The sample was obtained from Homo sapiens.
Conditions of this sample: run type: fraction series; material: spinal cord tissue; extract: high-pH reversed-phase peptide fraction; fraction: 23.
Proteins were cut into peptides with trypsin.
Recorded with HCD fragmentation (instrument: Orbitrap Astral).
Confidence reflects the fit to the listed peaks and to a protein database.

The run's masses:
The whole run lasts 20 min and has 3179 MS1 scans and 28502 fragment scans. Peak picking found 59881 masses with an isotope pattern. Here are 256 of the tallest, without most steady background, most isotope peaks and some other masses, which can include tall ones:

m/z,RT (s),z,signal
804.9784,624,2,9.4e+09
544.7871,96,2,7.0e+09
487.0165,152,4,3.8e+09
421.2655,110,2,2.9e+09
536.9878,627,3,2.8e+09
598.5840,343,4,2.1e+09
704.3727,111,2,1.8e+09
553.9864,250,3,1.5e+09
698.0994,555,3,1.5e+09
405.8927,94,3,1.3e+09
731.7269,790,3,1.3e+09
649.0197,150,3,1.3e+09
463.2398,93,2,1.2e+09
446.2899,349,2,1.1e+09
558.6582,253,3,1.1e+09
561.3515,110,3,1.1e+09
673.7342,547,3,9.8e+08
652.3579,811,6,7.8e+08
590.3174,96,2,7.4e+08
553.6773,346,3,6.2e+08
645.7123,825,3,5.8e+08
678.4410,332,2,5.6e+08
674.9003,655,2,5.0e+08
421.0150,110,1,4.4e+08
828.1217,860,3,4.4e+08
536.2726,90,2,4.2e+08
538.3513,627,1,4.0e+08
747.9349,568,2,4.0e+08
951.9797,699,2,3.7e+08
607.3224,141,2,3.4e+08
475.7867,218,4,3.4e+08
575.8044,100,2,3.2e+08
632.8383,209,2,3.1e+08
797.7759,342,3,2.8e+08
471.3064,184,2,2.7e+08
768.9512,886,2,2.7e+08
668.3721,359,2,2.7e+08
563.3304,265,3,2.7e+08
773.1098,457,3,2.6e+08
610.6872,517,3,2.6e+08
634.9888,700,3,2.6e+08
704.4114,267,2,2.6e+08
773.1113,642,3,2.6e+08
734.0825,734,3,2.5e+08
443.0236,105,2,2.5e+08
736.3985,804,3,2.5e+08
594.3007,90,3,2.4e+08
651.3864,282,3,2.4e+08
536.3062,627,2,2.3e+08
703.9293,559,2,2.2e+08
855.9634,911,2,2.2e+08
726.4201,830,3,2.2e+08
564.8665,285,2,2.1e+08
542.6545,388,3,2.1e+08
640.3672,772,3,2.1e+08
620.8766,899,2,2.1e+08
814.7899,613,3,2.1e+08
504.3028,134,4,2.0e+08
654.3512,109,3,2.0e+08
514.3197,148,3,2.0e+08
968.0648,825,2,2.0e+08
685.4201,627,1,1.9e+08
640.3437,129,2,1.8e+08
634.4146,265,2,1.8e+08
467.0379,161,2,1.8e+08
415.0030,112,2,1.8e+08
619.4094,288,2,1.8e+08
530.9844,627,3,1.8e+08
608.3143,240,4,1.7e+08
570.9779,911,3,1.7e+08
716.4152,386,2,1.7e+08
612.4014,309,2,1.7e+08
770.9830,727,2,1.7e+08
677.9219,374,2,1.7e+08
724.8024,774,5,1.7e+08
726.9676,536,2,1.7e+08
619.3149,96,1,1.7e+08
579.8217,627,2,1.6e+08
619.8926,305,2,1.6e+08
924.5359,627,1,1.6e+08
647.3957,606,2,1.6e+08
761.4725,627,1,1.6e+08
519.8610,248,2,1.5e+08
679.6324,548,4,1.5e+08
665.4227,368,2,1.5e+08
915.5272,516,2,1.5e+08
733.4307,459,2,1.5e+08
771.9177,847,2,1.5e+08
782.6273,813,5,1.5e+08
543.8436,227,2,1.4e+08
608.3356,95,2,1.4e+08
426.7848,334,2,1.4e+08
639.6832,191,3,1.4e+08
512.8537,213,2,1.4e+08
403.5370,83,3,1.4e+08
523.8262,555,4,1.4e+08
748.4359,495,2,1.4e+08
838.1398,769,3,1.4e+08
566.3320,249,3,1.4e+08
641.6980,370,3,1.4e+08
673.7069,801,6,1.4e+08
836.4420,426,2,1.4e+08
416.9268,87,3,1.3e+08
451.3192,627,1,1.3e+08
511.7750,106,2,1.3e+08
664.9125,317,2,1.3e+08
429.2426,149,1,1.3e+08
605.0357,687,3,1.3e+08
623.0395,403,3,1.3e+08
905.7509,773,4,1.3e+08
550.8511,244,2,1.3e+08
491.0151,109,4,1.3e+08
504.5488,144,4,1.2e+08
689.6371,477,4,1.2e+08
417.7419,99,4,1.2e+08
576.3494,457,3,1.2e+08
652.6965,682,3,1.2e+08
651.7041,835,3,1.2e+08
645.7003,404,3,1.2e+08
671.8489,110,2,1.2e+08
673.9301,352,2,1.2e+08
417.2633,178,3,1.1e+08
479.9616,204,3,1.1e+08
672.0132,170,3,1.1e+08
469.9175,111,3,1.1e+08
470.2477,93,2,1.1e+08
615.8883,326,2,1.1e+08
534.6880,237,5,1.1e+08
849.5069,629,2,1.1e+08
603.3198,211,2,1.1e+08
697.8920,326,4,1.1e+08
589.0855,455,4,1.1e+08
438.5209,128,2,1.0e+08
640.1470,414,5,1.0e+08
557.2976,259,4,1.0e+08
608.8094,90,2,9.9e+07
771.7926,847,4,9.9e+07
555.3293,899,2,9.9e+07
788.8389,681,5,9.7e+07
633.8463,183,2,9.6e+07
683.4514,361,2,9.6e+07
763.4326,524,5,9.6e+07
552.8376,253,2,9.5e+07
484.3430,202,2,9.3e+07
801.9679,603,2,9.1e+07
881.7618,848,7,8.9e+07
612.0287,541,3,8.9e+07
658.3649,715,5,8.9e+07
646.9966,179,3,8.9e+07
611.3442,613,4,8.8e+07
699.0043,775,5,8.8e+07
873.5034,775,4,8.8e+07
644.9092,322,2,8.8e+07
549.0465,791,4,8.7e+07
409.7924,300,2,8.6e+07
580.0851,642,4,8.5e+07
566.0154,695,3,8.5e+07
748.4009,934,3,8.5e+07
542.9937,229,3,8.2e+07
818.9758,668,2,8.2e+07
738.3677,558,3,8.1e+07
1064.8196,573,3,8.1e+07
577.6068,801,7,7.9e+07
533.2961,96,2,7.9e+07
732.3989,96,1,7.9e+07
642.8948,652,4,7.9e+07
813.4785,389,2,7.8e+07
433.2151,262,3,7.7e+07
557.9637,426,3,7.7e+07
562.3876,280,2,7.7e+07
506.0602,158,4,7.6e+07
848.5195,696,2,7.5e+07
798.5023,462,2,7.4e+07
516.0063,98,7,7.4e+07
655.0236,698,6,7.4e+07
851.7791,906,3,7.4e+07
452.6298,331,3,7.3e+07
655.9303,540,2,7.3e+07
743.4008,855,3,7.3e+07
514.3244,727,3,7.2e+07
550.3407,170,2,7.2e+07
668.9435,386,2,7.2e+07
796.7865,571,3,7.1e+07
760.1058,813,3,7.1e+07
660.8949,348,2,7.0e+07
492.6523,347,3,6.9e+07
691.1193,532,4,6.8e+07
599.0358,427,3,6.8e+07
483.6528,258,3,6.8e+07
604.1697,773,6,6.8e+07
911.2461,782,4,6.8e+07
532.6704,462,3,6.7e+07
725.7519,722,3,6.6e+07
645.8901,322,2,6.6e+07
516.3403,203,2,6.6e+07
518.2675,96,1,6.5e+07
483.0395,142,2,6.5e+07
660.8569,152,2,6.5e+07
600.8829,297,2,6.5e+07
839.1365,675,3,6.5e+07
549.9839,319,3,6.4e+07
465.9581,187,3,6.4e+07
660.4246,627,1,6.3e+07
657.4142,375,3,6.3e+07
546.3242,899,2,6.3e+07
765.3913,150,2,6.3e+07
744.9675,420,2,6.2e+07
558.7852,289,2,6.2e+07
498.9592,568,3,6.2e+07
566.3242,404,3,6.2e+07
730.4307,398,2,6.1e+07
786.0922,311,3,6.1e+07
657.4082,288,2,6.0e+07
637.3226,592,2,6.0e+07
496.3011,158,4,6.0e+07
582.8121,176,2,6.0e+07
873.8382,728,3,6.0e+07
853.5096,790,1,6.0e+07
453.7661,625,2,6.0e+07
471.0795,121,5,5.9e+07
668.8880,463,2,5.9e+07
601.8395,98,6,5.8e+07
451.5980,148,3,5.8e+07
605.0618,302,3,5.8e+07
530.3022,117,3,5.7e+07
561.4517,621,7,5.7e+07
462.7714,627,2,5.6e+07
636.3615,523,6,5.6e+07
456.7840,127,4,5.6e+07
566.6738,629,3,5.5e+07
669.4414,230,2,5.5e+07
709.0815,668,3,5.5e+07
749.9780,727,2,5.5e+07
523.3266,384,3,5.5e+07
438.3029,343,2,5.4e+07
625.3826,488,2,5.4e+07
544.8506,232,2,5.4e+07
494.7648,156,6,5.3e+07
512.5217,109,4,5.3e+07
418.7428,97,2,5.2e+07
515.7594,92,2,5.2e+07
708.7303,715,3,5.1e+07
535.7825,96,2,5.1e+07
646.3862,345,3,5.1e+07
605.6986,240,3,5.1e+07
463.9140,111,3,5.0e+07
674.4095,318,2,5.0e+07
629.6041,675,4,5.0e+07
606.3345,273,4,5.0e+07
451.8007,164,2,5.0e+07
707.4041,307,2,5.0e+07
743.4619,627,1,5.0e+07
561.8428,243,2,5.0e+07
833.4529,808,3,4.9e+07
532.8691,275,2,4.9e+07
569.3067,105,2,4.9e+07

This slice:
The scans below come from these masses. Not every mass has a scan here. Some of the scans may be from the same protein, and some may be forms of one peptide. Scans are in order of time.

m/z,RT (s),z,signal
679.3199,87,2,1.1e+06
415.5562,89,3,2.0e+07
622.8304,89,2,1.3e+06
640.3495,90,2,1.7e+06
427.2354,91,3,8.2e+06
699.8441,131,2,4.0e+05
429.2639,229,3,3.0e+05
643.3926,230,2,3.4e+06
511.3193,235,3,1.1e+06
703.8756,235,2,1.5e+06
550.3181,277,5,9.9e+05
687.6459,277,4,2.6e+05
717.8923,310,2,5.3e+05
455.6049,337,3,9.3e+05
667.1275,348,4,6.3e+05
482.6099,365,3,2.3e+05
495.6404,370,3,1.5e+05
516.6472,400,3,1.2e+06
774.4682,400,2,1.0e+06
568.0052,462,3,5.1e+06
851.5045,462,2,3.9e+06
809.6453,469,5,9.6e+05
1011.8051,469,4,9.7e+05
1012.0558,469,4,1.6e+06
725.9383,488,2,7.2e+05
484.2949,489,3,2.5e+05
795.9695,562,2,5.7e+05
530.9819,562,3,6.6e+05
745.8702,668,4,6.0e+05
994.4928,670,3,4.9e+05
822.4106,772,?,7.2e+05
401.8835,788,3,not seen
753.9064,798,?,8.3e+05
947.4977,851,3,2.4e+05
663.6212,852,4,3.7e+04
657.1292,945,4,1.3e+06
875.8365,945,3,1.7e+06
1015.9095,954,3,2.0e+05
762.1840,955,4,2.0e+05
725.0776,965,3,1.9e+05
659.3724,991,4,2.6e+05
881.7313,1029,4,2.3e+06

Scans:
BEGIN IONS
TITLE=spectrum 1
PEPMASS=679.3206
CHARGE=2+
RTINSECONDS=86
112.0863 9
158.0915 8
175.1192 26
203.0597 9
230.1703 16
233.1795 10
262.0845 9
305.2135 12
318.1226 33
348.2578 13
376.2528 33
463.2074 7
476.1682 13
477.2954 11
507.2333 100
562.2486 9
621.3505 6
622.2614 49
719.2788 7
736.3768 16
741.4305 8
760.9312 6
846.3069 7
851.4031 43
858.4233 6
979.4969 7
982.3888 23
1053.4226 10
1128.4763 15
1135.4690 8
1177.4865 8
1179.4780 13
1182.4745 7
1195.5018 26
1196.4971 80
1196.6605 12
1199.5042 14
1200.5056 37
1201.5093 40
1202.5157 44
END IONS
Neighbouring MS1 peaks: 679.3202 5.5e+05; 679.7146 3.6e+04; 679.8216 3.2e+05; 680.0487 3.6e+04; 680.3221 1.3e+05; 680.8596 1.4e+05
Call: [TMTpro]-ATGSDDATC[Carbamidomethyl]R
How sure: 0.99
Fragment assignments: 175.1192 = y1, 507.2333 = y4, 622.2614 = y5, 982.3888 = y9, 376.2528 = b1, 477.2954 = b2, 621.3505 = b4, 736.3768 = b5, 851.4031 = b6, 158.0915 = y1-17, 318.1226 = y2-17, 719.2788 = y6-18, 348.2578 = a1, 262.0845 = int TC[Carbamidomethyl], 112.0863 = R-17 immonium, 305.2135 = intact tag

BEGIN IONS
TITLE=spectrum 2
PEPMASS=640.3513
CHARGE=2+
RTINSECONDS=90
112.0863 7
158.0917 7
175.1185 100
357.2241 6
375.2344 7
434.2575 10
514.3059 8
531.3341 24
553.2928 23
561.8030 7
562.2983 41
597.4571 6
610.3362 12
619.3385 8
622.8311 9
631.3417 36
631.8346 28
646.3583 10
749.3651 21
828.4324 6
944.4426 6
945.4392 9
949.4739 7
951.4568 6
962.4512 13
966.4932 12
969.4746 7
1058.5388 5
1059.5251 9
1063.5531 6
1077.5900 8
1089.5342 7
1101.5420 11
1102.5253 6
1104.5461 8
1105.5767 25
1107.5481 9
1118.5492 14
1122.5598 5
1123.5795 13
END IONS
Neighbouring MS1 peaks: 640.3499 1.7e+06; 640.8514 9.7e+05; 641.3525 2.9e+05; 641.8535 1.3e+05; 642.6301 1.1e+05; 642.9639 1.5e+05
Call: [TMTpro]-EAEDSLRR
How sure: 0.95
Fragment assignments: 175.1185 = y1, 531.3341 = y4, 646.3583 = y5, 434.2575 = b1, 749.3651 = b4, 949.4739 = b6, 1105.5767 = b7, 553.2928 = b7^2, 158.0917 = y1-17, 514.3059 = y4-17, 828.4324 = y7-18, 1077.5900 = a7, 631.3417 = prec-18^2, 631.8346 = prec-17^2, 357.2241 = int SLR, 112.0863 = R-17 immonium

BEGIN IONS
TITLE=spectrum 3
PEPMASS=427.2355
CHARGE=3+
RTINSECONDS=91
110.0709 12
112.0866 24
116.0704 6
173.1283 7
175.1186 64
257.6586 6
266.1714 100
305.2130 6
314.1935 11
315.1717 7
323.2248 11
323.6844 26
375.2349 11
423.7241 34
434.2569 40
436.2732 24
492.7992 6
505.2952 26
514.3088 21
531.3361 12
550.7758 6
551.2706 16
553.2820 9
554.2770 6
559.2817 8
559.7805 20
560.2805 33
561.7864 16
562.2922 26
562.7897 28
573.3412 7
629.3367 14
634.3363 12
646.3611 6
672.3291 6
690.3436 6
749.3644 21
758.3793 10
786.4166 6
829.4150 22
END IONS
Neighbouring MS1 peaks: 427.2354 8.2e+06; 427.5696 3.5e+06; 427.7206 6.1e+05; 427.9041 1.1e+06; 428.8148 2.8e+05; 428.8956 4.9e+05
Same neutral mass as scan 2, at another charge and at about the same time. Shared peaks include scan 2's b1, b4, y1, y4 and y5.
Call: [TMTpro]-EAEDSLRR
How sure: 0.99
Fragment assignments: 175.1186 = y1, 531.3361 = y4, 266.1714 = y4^2, 646.3611 = y5, 323.6844 = y5^2, 423.7241 = y7^2, 434.2569 = b1, 505.2952 = b2, 634.3363 = b3, 749.3644 = b4, 314.1935 = y2-17, 514.3088 = y4-17, 257.6586 = y4-17^2, 629.3367 = y5-17, 315.1717 = y5-17^2, 758.3793 = y6-17, 829.4150 = y7-17, 112.0866 = R-17 immonium, 305.2130 = intact tag

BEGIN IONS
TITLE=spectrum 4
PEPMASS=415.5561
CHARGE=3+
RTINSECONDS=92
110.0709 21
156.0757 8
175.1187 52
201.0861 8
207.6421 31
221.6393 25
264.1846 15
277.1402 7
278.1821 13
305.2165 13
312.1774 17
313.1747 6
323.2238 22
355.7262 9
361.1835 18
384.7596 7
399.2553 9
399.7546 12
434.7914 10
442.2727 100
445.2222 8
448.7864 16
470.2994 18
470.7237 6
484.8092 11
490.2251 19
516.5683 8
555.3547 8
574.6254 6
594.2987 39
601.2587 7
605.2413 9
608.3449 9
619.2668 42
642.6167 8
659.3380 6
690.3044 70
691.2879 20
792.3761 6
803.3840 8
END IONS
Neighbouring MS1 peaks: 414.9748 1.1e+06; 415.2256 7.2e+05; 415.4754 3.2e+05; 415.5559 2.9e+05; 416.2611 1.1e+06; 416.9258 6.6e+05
Call: [TMTpro]-HIAEEADR
How sure: 0.99
Fragment assignments: 175.1187 = y1, 361.1835 = y3, 490.2251 = y4, 619.2668 = y5, 690.3044 = y6, 803.3840 = y7, 442.2727 = b1, 221.6393 = b1^2, 555.3547 = b2, 278.1821 = b2^2, 601.2587 = y5-18, 201.0861 = int AE, 110.0709 = H immonium, 305.2165 = intact tag

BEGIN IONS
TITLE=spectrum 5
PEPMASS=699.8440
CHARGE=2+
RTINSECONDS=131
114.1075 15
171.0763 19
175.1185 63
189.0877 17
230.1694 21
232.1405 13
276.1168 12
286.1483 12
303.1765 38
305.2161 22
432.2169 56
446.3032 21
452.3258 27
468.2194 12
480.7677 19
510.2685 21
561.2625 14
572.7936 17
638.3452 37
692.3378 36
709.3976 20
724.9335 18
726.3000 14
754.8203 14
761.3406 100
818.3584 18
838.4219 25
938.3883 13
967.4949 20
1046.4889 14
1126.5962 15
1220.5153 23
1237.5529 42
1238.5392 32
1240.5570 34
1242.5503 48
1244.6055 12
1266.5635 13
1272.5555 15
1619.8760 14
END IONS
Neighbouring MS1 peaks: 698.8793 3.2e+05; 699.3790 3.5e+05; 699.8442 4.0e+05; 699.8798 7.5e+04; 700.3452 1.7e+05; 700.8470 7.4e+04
Call: [TMTpro]-FADAEEEQR
How sure: 0.99
Fragment assignments: 175.1185 = y1, 303.1765 = y2, 432.2169 = y3, 561.2625 = y4, 761.3406 = y6, 638.3452 = b3, 838.4219 = b5, 286.1483 = y2-17, 305.2161 = intact tag

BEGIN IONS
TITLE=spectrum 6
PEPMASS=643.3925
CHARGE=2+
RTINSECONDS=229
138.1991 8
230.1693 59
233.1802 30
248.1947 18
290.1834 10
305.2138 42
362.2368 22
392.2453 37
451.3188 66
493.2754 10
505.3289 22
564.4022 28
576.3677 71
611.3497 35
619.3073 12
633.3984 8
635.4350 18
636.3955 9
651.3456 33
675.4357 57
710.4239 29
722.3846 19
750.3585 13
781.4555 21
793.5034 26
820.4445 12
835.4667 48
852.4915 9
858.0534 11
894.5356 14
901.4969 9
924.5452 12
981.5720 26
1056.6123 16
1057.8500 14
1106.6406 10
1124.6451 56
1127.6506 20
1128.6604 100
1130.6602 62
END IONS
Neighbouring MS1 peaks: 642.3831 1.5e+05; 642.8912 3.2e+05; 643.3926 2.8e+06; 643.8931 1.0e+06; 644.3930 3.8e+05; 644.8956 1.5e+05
Call: [TMTpro]-GMGTALK[TMTpro]
How sure: 0.98
Fragment assignments: 451.3188 = y1, 564.4022 = y2, 635.4350 = y3, 793.5034 = y5, 924.5452 = y6, 362.2368 = b1, 493.2754 = b2, 651.3456 = b4, 722.3846 = b5, 835.4667 = b6, 305.2138 = intact tag

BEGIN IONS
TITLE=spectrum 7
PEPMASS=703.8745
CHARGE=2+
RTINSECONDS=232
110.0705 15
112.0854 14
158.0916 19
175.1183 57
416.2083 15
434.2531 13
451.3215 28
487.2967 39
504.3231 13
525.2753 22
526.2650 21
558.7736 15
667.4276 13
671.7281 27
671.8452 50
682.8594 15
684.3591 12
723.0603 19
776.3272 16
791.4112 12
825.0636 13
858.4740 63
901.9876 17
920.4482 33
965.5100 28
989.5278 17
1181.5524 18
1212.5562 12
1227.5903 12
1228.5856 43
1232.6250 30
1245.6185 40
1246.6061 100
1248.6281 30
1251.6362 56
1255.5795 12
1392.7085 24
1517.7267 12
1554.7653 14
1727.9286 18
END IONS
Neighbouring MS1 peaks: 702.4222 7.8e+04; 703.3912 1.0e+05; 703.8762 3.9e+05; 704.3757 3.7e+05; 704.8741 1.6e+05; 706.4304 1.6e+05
Call: [TMTpro]-EDLEELQAR
How sure: 0.99
Fragment assignments: 175.1183 = y1, 487.2967 = y4, 858.4740 = y7, 434.2531 = b1, 791.4112 = b4, 920.4482 = b5, 1232.6250 = b8, 158.0916 = y1-17, 112.0854 = R-17 immonium

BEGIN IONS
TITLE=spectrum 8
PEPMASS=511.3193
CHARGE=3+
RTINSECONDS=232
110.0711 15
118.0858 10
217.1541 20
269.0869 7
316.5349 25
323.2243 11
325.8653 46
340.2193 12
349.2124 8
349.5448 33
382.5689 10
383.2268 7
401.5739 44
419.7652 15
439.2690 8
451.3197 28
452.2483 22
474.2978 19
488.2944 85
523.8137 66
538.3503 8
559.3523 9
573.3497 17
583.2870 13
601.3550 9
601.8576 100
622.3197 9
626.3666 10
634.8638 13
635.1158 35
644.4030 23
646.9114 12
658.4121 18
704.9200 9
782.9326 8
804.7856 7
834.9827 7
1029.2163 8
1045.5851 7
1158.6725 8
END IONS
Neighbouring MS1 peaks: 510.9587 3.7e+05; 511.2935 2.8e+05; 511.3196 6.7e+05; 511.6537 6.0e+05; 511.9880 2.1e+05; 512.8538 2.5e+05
Call: unassigned

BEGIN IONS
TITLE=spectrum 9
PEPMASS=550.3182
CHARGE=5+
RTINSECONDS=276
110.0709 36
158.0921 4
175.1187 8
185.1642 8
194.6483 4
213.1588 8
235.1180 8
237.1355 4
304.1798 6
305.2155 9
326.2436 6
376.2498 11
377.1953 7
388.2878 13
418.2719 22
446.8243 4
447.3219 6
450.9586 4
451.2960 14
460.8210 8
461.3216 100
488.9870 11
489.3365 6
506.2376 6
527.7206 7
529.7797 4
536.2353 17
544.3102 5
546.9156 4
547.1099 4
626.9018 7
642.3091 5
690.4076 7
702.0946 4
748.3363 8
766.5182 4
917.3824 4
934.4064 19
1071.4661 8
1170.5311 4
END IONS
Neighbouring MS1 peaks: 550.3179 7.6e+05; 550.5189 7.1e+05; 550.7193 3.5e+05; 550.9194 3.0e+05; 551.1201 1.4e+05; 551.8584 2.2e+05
Call: [TMTpro]-ALK[TMTpro]PPHVILVHGEQNEMAR
How sure: 0.99
Fragment assignments: 175.1187 = y1, 377.1953 = y3, 506.2376 = y4, 748.3363 = y6, 934.4064 = y8, 1071.4661 = y9, 536.2353 = y9^2, 1170.5311 = y10, 642.3091 = y11^2, 376.2498 = b1, 489.3365 = b2, 461.3216 = b3^2, 626.9018 = b6^2, 418.2719 = b6^3, 451.2960 = b7^3, 488.9870 = b8^3, 158.0921 = y1-17, 917.3824 = y8-17, 527.7206 = y9-17^2, 546.9156 = prec-17^5, 185.1642 = int VI-28, 213.1588 = int VI, 235.1180 = int PH, 237.1355 = int HV, 326.2436 = int VIL, 110.0709 = H immonium, 305.2155 = intact tag

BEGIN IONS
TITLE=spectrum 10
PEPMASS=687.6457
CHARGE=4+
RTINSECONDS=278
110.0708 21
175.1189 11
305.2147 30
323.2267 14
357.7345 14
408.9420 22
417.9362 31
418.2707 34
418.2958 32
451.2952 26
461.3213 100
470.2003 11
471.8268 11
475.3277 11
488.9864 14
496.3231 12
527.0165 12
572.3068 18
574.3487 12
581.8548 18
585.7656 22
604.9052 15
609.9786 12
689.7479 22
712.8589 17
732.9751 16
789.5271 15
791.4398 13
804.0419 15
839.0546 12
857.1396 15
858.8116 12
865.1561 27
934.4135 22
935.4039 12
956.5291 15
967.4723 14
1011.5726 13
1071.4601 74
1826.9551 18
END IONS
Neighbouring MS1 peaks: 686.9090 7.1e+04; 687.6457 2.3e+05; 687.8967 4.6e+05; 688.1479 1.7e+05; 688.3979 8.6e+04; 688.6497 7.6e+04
Same neutral mass as scan 9, in a different charge state and at about the same time. The peaks in common include that scan's b3^2, b6^3, b7^3, b8^3, y1, y8 and y9.
Call: [TMTpro]-ALK[TMTpro]PPHVILVHGEQNEMAR
How sure: 0.99
Fragment assignments: 175.1189 = y1, 934.4135 = y8, 1071.4601 = y9, 585.7656 = y10^2, 1826.9551 = y16, 791.4398 = y18^3, 461.3213 = b3^2, 418.2707 = b6^3, 451.2952 = b7^3, 732.9751 = b8^2, 488.9864 = b8^3, 789.5271 = b9^2, 839.0546 = b10^2, 110.0708 = H immonium, 305.2147 = intact tag

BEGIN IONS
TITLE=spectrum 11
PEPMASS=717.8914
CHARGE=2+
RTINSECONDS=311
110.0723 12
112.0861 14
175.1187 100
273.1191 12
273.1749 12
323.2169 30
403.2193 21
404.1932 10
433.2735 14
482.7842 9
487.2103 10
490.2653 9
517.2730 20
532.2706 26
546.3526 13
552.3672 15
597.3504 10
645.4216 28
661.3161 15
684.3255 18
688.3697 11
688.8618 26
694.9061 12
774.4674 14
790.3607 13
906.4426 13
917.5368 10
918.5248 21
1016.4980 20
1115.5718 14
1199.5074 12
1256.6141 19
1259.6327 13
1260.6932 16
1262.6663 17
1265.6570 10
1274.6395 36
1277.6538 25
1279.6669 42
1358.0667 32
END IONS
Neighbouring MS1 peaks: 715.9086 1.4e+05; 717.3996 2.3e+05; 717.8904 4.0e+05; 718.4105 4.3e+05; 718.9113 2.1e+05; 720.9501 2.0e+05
Call: [TMTpro]-QLVEEELDR
How sure: 0.99
Fragment assignments: 175.1187 = y1, 532.2706 = y4, 661.3161 = y5, 790.3607 = y6, 433.2735 = b1, 546.3526 = b2, 645.4216 = b3, 774.4674 = b4, 273.1191 = y2-17, 112.0861 = R-17 immonium

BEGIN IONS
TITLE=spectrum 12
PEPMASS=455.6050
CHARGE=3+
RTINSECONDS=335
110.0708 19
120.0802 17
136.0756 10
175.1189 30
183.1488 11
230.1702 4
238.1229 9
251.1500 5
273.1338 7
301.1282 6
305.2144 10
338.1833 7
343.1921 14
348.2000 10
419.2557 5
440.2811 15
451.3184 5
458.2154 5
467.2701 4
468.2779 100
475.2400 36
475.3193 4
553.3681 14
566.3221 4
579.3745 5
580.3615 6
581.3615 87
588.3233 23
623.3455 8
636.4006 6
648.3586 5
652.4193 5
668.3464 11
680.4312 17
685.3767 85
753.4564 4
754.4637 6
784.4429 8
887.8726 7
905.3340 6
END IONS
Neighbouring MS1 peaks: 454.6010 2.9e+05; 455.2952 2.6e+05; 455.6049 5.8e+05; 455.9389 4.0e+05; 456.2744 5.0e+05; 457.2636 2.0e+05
Call: unidentified

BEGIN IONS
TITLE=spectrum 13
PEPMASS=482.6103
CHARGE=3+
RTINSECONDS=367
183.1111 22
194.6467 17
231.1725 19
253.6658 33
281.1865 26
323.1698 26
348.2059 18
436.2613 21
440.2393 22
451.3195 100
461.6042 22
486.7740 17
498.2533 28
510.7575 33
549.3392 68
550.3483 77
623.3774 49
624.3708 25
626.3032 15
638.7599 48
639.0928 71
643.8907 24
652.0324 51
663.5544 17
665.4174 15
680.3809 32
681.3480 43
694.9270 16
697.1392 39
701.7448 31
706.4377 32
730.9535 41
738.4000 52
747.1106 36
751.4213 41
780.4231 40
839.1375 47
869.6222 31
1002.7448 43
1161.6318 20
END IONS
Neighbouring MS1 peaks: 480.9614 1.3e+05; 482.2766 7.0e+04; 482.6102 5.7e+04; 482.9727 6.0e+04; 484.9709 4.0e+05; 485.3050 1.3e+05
Call: [TMTpro]-MLMAAGDK[TMTpro] with an M+1 precursor
How sure: 0.99
Fragment assignments: 451.3195 = y1, 623.3774 = y3, 436.2613 = b1, 549.3392 = b2, 680.3809 = b3, 751.4213 = b4, 440.2393 = y6-17^2

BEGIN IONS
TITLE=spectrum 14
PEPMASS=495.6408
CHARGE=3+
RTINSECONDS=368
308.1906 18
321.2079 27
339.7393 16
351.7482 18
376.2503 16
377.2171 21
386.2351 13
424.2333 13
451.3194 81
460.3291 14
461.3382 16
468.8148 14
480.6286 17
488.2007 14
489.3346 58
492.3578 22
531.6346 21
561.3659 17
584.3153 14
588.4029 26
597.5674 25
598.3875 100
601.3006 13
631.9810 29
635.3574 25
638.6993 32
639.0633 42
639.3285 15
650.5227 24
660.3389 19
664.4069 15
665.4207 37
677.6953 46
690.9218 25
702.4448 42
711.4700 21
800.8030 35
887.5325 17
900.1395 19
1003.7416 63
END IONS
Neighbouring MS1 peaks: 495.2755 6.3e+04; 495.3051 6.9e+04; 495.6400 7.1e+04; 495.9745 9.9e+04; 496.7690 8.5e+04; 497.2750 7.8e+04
Call: [TMTpro]-AIVNNAFK[TMTpro]
How sure: 0.90
Fragment assignments: 451.3194 = y1, 598.3875 = y2, 376.2503 = b1, 489.3346 = b2, 588.4029 = b3, 702.4448 = b4, 887.5325 = b6, 461.3382 = a2

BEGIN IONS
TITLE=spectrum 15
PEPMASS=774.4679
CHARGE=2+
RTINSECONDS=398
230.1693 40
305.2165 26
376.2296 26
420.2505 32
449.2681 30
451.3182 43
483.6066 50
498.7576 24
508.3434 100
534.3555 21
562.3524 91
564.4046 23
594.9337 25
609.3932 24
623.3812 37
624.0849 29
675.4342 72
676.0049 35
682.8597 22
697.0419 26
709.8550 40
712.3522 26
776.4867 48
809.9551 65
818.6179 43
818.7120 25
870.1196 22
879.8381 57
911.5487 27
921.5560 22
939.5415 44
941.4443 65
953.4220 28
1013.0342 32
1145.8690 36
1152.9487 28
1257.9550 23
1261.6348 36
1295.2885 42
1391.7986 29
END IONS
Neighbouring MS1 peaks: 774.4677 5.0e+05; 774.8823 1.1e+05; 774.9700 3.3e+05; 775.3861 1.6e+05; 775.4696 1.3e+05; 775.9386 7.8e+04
Call: [TMTpro]-SGLLTYTGK[TMTpro]
How sure: 0.99
Fragment assignments: 451.3182 = y1, 508.3434 = y2, 609.3932 = y3, 449.2681 = b2, 562.3524 = b3, 675.4342 = b4, 776.4867 = b5, 939.5415 = b6, 534.3555 = a3, 911.5487 = a6, 305.2165 = intact tag

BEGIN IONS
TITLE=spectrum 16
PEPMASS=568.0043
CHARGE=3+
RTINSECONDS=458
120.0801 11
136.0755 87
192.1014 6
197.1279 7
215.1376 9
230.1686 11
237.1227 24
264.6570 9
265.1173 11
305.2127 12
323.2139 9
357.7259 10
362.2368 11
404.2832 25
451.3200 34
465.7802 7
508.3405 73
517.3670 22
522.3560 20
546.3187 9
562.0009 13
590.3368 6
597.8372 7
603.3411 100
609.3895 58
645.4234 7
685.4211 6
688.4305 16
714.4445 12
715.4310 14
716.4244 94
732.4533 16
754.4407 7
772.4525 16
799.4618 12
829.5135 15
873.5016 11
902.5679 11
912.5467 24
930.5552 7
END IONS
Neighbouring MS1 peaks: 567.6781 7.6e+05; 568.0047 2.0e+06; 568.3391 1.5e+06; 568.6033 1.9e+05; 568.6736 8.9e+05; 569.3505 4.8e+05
Compared with scan 15, this peptide measures about 154.07 Da heavier. Recurring here: scan 15's y1, y2 and y3. Moved by the same mass: that scan's b2 to 603.3411 (b4 here), b3 to 716.4244 (b5 here), b4 to 829.5135 (b6 here), b5 to 930.5552 (b7 here).
Call: [TMTpro]-GPSGLLTYTGK[TMTpro]
How sure: 0.99
Fragment assignments: 451.3200 = y1, 508.3405 = y2, 609.3895 = y3, 772.4525 = y4, 873.5016 = y5, 362.2368 = b1, 546.3187 = b3, 603.3411 = b4, 716.4244 = b5, 829.5135 = b6, 930.5552 = b7, 754.4407 = y4-18, 912.5467 = b7-18, 688.4305 = a5, 902.5679 = a7, 562.0009 = prec-18^3, 197.1279 = int LT-18, 215.1376 = int LT, 237.1227 = int TY-28, 265.1173 = int TY, 136.0755 = Y immonium, 305.2127 = intact tag

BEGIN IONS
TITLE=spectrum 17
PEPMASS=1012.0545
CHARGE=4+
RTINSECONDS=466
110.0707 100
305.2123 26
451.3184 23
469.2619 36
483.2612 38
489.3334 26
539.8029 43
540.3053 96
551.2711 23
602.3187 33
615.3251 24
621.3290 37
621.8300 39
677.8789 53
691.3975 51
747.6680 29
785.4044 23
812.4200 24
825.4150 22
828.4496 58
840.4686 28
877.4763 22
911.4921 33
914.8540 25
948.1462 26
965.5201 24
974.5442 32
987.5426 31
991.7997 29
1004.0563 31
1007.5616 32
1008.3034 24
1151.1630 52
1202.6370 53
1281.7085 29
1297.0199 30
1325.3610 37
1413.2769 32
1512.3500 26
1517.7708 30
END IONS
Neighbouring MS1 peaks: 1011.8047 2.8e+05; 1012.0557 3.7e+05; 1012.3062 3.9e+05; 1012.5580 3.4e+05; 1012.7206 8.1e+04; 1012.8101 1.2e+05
Call: [TMTpro]-ALSDHHIYLEGTLLK[TMTpro]PNMVTPGHAC[Carbamidomethyl]TQK[TMTpro] with an M+1 precursor
How sure: 0.85
Fragment assignments: 451.3184 = y1, 840.4686 = y4, 911.4921 = y5, 1202.6370 = y8, 489.3334 = b2, 691.3975 = b4, 828.4496 = b5, 965.5201 = b6, 483.2612 = b6^2, 539.8029 = b7^2, 621.3290 = b8^2, 677.8789 = b9^2, 812.4200 = b12-18^2, 1413.2769 = b20-17^2, 1007.5616 = prec-17^4, 551.2711 = int HHIY, 110.0707 = H immonium, 540.3053 = b7^2 M+1, 621.8300 = b8^2 M+1

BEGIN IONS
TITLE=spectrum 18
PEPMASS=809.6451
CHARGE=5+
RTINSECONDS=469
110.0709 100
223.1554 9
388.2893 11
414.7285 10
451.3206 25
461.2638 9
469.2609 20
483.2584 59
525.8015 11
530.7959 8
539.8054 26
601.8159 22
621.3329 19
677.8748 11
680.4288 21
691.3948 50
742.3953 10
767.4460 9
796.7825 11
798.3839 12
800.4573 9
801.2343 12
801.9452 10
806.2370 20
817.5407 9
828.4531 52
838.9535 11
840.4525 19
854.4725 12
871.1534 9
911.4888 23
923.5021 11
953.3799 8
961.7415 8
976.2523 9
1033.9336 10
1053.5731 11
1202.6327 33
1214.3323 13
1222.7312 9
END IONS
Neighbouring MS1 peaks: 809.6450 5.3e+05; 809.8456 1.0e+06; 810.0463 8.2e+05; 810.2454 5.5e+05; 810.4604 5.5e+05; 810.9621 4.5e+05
Call: [TMTpro]-ALSDHHIYLEGTLLK[TMTpro]PNMVTPGHAC[Carbamidomethyl]TQK[TMTpro]
How sure: 0.90
Fragment assignments: 451.3206 = y1, 680.4288 = y3, 840.4525 = y4, 911.4888 = y5, 1202.6327 = y8, 601.8159 = y8^2, 854.4725 = y18^3, 691.3948 = b4, 828.4531 = b5, 414.7285 = b5^2, 483.2584 = b6^2, 539.8054 = b7^2, 621.3329 = b8^2, 677.8748 = b9^2, 742.3953 = b10^2, 767.4460 = b15^3, 530.7959 = b7-18^2, 800.4573 = a5, 806.2370 = prec-17^5, 110.0709 = H immonium

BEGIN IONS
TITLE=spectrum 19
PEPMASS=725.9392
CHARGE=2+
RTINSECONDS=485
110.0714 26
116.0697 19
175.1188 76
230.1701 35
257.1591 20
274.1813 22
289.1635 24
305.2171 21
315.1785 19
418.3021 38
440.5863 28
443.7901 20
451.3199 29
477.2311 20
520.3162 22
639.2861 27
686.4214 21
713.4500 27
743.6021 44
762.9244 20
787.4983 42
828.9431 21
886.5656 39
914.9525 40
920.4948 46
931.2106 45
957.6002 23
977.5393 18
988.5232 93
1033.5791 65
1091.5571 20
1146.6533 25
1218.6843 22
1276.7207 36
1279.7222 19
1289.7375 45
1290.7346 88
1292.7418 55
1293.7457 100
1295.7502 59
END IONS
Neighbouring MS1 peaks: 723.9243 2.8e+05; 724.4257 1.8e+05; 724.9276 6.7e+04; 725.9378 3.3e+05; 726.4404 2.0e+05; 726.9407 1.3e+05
Call: [TMTpro]-LLGAGAVAYGVR
How sure: 0.99
Fragment assignments: 175.1188 = y1, 920.4948 = y10, 1033.5791 = y11, 418.3021 = b1, 787.4983 = b6, 886.5656 = b7, 957.6002 = b8, 257.1591 = y2-17

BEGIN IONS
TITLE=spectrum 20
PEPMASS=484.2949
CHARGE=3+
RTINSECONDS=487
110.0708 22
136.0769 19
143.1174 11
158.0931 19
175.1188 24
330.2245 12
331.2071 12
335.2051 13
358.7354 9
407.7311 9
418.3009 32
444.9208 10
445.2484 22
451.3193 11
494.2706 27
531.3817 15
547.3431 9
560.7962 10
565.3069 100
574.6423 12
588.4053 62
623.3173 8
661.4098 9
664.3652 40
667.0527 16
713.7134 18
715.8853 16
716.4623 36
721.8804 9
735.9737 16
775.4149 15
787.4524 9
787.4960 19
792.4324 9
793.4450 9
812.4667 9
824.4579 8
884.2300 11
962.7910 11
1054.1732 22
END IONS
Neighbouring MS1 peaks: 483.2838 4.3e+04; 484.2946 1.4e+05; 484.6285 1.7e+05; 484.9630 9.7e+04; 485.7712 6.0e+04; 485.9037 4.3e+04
The same neutral mass as scan 19, in a different charge state and at about the same time. Recurring here: that scan's b1, b6 and y1.
Call: [TMTpro]-LLGAGAVAYGVR
How sure: 0.99
Fragment assignments: 175.1188 = y1, 331.2071 = y3, 494.2706 = y4, 565.3069 = y5, 792.4324 = y8, 418.3009 = b1, 531.3817 = b2, 588.4053 = b3, 716.4623 = b5, 787.4960 = b6, 158.0931 = y1-17, 775.4149 = y8-17, 136.0769 = Y immonium

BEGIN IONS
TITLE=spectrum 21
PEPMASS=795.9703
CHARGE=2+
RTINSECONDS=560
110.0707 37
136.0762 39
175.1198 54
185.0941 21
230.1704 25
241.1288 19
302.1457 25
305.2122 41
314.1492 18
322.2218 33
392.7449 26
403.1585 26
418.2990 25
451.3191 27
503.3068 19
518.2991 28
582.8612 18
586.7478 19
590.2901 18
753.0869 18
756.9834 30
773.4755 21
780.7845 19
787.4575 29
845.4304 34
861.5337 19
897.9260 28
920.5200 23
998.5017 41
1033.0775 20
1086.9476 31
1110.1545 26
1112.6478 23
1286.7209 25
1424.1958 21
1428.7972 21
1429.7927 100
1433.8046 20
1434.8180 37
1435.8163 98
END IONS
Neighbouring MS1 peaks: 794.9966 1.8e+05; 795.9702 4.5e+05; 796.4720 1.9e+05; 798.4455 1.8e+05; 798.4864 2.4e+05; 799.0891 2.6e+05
Call: [TMTpro]-ITQLC[Carbamidomethyl]LAAIQR
How sure: 0.90
Fragment assignments: 175.1198 = y1, 418.2990 = b1, 920.5200 = b5, 787.4575 = prec-17^2, 305.2122 = intact tag

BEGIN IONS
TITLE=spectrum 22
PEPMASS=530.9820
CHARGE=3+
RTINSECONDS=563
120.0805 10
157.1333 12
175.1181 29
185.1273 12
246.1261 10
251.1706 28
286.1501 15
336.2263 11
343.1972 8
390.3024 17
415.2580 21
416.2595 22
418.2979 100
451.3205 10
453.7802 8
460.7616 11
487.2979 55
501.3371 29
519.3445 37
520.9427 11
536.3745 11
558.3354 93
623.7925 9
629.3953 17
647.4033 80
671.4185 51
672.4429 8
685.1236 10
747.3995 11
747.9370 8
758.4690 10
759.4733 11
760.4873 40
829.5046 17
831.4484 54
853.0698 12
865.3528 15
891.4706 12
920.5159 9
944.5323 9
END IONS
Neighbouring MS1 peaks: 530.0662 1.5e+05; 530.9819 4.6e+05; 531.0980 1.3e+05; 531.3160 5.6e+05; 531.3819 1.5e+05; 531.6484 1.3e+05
The same neutral mass as scan 21, at another charge and at about the same time. Shared peaks include scan 21's b1, b5 and y1.
Call: [TMTpro]-ITQLC[Carbamidomethyl]LAAIQR
How sure: 0.99
Fragment assignments: 175.1181 = y1, 416.2595 = y3, 487.2979 = y4, 558.3354 = y5, 671.4185 = y6, 831.4484 = y7, 944.5323 = y8, 418.2979 = b1, 519.3445 = b2, 647.4033 = b3, 760.4873 = b4, 920.5159 = b5, 286.1501 = y2-17, 501.3371 = b2-18, 629.3953 = b3-18, 390.3024 = a1, 157.1333 = int LA-28, 185.1273 = int LA, 343.1972 = int TQL

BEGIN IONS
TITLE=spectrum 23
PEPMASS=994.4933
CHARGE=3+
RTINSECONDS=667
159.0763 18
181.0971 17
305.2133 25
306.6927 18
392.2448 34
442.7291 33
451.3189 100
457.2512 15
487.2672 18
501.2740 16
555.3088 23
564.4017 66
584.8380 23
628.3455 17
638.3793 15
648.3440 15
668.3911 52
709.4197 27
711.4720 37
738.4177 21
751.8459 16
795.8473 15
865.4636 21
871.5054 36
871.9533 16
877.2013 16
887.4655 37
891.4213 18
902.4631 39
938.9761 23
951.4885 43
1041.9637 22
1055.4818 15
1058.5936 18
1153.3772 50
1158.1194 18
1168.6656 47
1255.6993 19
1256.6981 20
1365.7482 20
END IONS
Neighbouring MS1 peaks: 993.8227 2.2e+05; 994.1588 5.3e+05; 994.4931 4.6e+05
Call: [TMTpro]-SYLSM[Oxidation]VGSC[Carbamidomethyl]C[Carbamidomethyl]TSASPTVC[Carbamidomethyl]FLK[TMTpro] with an M+2 precursor
How sure: 0.99
Fragment assignments: 451.3189 = y1, 564.4017 = y2, 711.4720 = y3, 871.5054 = y4, 1168.6656 = y7, 584.8380 = y7^2, 1255.6993 = y8, 392.2448 = b1, 555.3088 = b2, 668.3911 = b3, 902.4631 = b5, 159.0763 = int SA, 305.2133 = intact tag, 1256.6981 = y8 M+1

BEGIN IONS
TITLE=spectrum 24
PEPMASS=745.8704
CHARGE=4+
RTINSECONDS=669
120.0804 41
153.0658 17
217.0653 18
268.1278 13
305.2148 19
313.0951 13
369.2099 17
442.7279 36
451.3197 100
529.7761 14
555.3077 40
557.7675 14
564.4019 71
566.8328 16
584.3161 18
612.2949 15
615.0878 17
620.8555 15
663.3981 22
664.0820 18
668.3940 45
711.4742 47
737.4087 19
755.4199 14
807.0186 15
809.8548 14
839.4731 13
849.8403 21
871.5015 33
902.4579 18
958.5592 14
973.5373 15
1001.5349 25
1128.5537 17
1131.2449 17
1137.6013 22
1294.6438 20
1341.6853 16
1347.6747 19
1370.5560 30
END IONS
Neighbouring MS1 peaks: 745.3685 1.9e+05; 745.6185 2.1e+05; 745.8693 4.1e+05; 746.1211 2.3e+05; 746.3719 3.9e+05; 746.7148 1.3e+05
Call: [TMTpro]-SYLSM[Oxidation]VGSC[Carbamidomethyl]C[Carbamidomethyl]TSASPTVC[Carbamidomethyl]FLK[TMTpro] with an M+1 precursor
How sure: 0.90
Fragment assignments: 451.3197 = y1, 564.4019 = y2, 711.4742 = y3, 871.5015 = y4, 555.3077 = b2, 668.3940 = b3, 755.4199 = b4, 902.4579 = b5, 1001.5349 = b6, 737.4087 = b4-18, 973.5373 = a6, 120.0804 = F immonium, 305.2148 = intact tag

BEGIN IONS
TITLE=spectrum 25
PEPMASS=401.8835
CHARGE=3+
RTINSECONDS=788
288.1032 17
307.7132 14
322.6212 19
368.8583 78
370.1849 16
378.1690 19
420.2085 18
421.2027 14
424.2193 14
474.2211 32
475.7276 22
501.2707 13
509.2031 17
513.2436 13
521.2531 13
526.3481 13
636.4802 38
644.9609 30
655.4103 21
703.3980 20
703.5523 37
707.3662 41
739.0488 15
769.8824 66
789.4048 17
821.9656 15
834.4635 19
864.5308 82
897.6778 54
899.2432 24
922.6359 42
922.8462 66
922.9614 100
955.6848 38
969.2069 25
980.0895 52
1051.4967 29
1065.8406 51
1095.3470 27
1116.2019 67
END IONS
Call: unassigned

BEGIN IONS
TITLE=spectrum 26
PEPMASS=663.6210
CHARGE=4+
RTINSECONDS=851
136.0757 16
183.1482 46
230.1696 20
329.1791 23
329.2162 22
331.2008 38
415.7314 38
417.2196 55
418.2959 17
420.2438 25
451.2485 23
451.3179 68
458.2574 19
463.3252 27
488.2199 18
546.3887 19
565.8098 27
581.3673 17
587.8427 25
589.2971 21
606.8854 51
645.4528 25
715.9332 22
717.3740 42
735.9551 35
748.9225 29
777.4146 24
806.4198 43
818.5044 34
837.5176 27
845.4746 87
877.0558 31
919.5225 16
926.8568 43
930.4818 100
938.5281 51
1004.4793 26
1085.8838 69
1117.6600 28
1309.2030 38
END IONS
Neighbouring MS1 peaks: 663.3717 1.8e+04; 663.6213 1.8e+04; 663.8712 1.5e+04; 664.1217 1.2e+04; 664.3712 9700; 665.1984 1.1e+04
Call: [TMTpro]-DPEALAQLM[Oxidation]LSIPLTNDGK[TMTpro] with an M+1 precursor
How sure: 0.50
Competing matches: [TMTpro]-DPEALAQLMLSIP[Oxidation]LTNDGK[TMTpro] with an M+1 precursor [0.05]
Fragment assignments for the first candidate: 451.3179 = y1, 420.2438 = b1, 717.3740 = b4

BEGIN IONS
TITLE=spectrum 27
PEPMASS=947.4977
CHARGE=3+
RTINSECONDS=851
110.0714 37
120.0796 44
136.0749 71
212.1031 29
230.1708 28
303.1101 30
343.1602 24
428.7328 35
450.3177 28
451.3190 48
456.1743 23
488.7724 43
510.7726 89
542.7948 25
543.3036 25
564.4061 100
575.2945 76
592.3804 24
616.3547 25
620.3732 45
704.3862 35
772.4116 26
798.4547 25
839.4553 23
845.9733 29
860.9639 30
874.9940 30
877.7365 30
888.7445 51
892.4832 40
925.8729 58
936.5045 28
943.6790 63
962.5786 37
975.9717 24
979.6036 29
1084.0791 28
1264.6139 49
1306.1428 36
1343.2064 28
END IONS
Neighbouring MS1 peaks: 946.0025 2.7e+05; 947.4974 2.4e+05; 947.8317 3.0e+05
Call: [TMTpro]-PAFGTNQEDYASYIMNGIIK[TMTpro]
How sure: 0.90
Fragment assignments: 451.3190 = y1, 564.4061 = y2, 979.6036 = y6, 620.3732 = b3, 892.4832 = b6, 1264.6139 = b9, 962.5786 = y6-17, 592.3804 = a3, 303.1101 = int MNG, 120.0796 = F immonium, 136.0749 = Y immonium

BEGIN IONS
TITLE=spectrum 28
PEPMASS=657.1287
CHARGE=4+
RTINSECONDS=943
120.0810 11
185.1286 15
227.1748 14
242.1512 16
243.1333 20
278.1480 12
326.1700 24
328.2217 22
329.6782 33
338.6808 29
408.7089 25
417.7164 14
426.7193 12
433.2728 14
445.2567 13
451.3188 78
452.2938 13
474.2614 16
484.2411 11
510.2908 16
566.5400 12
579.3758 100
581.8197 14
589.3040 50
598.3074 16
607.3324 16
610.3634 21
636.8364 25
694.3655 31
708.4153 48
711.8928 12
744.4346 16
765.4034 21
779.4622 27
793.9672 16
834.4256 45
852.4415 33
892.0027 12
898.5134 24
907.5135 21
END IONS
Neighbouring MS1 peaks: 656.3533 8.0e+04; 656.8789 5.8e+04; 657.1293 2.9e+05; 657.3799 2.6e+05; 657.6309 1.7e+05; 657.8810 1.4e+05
Call: [TMTpro]-QSSSASLETLLALLQAEGAK[TMTpro]
How sure: 0.99
Fragment assignments: 451.3188 = y1, 579.3758 = y3, 708.4153 = y4, 779.4622 = y5, 907.5135 = y6, 433.2728 = b1, 607.3324 = b3, 694.3655 = b4, 765.4034 = b5, 852.4415 = b6, 445.2567 = y6-18^2, 834.4256 = b6-18, 185.1286 = int LA, 227.1748 = int LL, 242.1512 = int LQ, 243.1333 = int LE, 328.2217 = int TLL

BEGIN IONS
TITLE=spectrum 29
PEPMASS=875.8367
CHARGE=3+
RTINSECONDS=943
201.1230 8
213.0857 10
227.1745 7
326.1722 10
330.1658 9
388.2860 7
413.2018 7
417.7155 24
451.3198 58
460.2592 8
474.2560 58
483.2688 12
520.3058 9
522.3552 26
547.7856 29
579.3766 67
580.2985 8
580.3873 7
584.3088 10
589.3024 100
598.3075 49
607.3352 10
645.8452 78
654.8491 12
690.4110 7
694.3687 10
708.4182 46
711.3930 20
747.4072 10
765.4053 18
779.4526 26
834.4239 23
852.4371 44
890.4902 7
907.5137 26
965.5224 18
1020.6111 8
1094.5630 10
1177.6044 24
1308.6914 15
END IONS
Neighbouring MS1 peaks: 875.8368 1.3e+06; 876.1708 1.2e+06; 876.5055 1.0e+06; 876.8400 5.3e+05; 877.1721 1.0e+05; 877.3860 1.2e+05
Same neutral mass as scan 28, in a different charge state and at about the same time. Recurring here: scan 28's b4, b5, b6, y1, y3, y4, y5 and y6.
Call: [TMTpro]-QSSSASLETLLALLQAEGAK[TMTpro]
How sure: 0.99
Fragment assignments: 451.3198 = y1, 522.3552 = y2, 579.3766 = y3, 708.4182 = y4, 779.4526 = y5, 907.5137 = y6, 1020.6111 = y7, 520.3058 = b2, 607.3352 = b3, 694.3687 = b4, 765.4053 = b5, 852.4371 = b6, 965.5224 = b7, 1094.5630 = b8, 1308.6914 = b10, 690.4110 = y4-18, 890.4902 = y6-17, 834.4239 = b6-18, 1177.6044 = b9-18, 201.1230 = int SL, 227.1745 = int LL, 330.1658 = int SLE

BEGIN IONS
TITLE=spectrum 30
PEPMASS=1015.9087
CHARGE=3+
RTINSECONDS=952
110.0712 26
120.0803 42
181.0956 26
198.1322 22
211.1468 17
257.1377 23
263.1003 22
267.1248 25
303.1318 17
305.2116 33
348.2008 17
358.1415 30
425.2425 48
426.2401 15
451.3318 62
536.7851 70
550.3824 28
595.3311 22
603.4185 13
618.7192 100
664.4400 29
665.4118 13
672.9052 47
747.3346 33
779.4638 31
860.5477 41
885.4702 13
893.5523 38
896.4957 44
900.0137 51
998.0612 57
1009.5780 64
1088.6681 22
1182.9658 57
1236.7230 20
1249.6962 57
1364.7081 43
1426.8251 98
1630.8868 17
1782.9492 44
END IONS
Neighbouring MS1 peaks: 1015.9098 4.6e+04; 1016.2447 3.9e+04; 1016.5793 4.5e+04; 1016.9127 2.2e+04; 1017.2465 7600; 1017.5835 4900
Call: [TMTpro]-LVFDIPVFHPLVDPTSGELDVK[TMTpro]
How sure: 0.90
Fragment assignments: 550.3824 = y2, 665.4118 = y3, 1249.6962 = y9, 1364.7081 = y10, 664.4400 = b3, 779.4638 = b4, 1088.6681 = b7, 998.0612 = b15^2, 348.2008 = int HPL, 110.0712 = H immonium, 120.0803 = F immonium, 305.2116 = intact tag

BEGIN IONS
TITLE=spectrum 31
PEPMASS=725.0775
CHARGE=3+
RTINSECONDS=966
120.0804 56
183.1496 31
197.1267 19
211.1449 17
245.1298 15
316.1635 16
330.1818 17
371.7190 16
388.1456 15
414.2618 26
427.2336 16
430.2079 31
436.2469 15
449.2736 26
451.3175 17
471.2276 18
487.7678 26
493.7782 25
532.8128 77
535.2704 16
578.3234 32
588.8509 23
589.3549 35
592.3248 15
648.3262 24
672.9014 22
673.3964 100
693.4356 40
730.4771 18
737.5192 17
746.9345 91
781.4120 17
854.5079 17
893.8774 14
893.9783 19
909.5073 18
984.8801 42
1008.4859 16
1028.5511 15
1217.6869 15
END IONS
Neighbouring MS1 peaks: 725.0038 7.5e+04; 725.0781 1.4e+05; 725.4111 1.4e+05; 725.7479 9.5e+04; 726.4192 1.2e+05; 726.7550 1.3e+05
Call: [TMTpro]-K[TMTpro]PDDLPAFPLFSAF
How sure: 0.85
Fragment assignments: 471.2276 = y4, 737.5192 = b1, 532.8128 = b4^2, 589.3549 = b5^2, 673.3964 = b7^2, 746.9345 = b8^2, 316.1635 = int PAF, 120.0804 = F immonium

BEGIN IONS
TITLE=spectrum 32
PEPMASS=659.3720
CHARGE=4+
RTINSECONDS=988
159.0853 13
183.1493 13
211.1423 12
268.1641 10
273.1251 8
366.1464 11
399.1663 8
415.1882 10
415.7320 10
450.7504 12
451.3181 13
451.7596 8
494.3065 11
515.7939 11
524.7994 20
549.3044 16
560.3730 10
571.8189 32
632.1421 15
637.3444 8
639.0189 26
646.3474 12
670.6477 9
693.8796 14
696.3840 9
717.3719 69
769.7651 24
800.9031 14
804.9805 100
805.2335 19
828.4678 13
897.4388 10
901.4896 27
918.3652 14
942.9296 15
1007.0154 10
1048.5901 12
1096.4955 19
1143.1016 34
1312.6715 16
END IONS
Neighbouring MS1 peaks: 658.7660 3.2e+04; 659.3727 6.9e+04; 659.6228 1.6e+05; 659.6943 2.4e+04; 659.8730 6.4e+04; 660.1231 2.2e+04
Call: [TMTpro]-DPEALAQLMLSIPLTNDGK[TMTpro]
How sure: 0.90
Fragment assignments: 451.3181 = y1, 1048.5901 = y7, 524.7994 = y7^2, 717.3719 = b4, 901.4896 = b6, 515.7939 = y7-18^2

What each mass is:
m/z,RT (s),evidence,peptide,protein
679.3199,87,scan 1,[TMTpro]-ATGSDDATC[Carbamidomethyl]R,GNB1 (or a close relative)
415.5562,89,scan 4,[TMTpro]-HIAEEADR,TPM3 (or a close relative)
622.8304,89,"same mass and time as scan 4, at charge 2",[TMTpro]-HIAEEADR,TPM3 (or a close relative)
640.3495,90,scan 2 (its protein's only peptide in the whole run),[TMTpro]-EAEDSLRR,NARS1 (rests on one peptide)
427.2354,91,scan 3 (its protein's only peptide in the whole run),[TMTpro]-EAEDSLRR,NARS1 (rests on one peptide)
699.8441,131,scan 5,[TMTpro]-FADAEEEQR,NSF
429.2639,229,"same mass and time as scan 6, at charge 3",[TMTpro]-GMGTALK[TMTpro],PHB2
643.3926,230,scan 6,[TMTpro]-GMGTALK[TMTpro],PHB2
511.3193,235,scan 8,unknown,-
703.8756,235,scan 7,[TMTpro]-EDLEELQAR,CYB5R1
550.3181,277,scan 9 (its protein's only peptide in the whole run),[TMTpro]-ALK[TMTpro]PPHVILVHGEQNEMAR,CPSF3 (rests on one peptide)
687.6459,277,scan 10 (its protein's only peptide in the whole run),[TMTpro]-ALK[TMTpro]PPHVILVHGEQNEMAR,CPSF3 (rests on one peptide)
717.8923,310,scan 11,[TMTpro]-QLVEEELDR,TPM3 (or a close relative)
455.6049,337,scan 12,unknown,-
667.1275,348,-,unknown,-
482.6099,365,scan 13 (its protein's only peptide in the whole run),[TMTpro]-MLMAAGDK[TMTpro] with an M+1 precursor,PVALB (rests on one peptide)
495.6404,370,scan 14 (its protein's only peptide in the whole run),[TMTpro]-AIVNNAFK[TMTpro],ACOT11 (rests on one peptide)
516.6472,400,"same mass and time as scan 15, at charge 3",[TMTpro]-SGLLTYTGK[TMTpro],CYB5R1
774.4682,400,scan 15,[TMTpro]-SGLLTYTGK[TMTpro],CYB5R1
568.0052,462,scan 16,[TMTpro]-GPSGLLTYTGK[TMTpro],CYB5R1
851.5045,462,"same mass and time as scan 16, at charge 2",[TMTpro]-GPSGLLTYTGK[TMTpro],CYB5R1
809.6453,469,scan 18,[TMTpro]-ALSDHHIYLEGTLLK[TMTpro]PNMVTPGHAC[Carbamidomethyl]TQK[TMTpro],ALDOA
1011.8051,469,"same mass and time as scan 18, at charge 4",[TMTpro]-ALSDHHIYLEGTLLK[TMTpro]PNMVTPGHAC[Carbamidomethyl]TQK[TMTpro],ALDOA
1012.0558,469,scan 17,[TMTpro]-ALSDHHIYLEGTLLK[TMTpro]PNMVTPGHAC[Carbamidomethyl]TQK[TMTpro] with an M+1 precursor,ALDOA
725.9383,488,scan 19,[TMTpro]-LLGAGAVAYGVR,PHB2
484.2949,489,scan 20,[TMTpro]-LLGAGAVAYGVR,PHB2
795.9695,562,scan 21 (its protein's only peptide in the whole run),[TMTpro]-ITQLC[Carbamidomethyl]LAAIQR,MON2 (rests on one peptide)
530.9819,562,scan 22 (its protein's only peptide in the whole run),[TMTpro]-ITQLC[Carbamidomethyl]LAAIQR,MON2 (rests on one peptide)
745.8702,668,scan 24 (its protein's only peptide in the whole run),[TMTpro]-SYLSM[Oxidation]VGSC[Carbamidomethyl]C[Carbamidomethyl]TSASPTVC[Carbamidomethyl]FLK[TMTpro] with an M+1 precursor,GC (rests on one peptide)
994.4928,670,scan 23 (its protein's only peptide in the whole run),[TMTpro]-SYLSM[Oxidation]VGSC[Carbamidomethyl]C[Carbamidomethyl]TSASPTVC[Carbamidomethyl]FLK[TMTpro] with an M+2 precursor,GC (rests on one peptide)
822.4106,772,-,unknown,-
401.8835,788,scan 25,unknown,-
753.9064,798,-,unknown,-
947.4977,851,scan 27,[TMTpro]-PAFGTNQEDYASYIMNGIIK[TMTpro],NSF
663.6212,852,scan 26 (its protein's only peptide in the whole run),[TMTpro]-DPEALAQLM[Oxidation]LSIPLTNDGK[TMTpro] with an M+1 precursor (only a guess),"APPL2, if the peptide is right (rests on one peptide)"
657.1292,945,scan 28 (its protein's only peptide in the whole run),[TMTpro]-QSSSASLETLLALLQAEGAK[TMTpro],VPS37B (rests on one peptide)
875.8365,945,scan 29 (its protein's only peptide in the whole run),[TMTpro]-QSSSASLETLLALLQAEGAK[TMTpro],VPS37B (rests on one peptide)
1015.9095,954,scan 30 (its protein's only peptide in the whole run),[TMTpro]-LVFDIPVFHPLVDPTSGELDVK[TMTpro],AKTIP (rests on one peptide)
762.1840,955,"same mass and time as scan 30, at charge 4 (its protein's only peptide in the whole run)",[TMTpro]-LVFDIPVFHPLVDPTSGELDVK[TMTpro],AKTIP (rests on one peptide)
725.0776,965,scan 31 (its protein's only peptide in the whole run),[TMTpro]-K[TMTpro]PDDLPAFPLFSAF,SLC44A2 (rests on one peptide)
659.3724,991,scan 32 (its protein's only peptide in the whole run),[TMTpro]-DPEALAQLMLSIPLTNDGK[TMTpro],APPL2 (rests on one peptide)
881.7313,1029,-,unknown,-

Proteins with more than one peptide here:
- Scans 4 and 11: 2 peptides of Tropomyosin alpha-3 chain (TPM3, P06753). These scans cover residues 94-102 and 154-161 of its 285 residues. Each could also come from a close relative.
- Scans 5 and 27: 2 peptides of Vesicle-fusing ATPase (NSF, P46459). These scans cover residues 306-314 and 490-509 of its 744 residues.
- Scans 6, 19 and 20: 2 peptides of Prohibitin-2 (PHB2, Q99623). These scans cover residues 18-24 and 26-37 of its 299 residues.
- Scans 7, 15 and 16: 3 peptides of NADH-cytochrome b5 reductase 1 (CYB5R1, Q9UHQ9). These scans cover residues 148-158 and 224-232 of its 305 residues.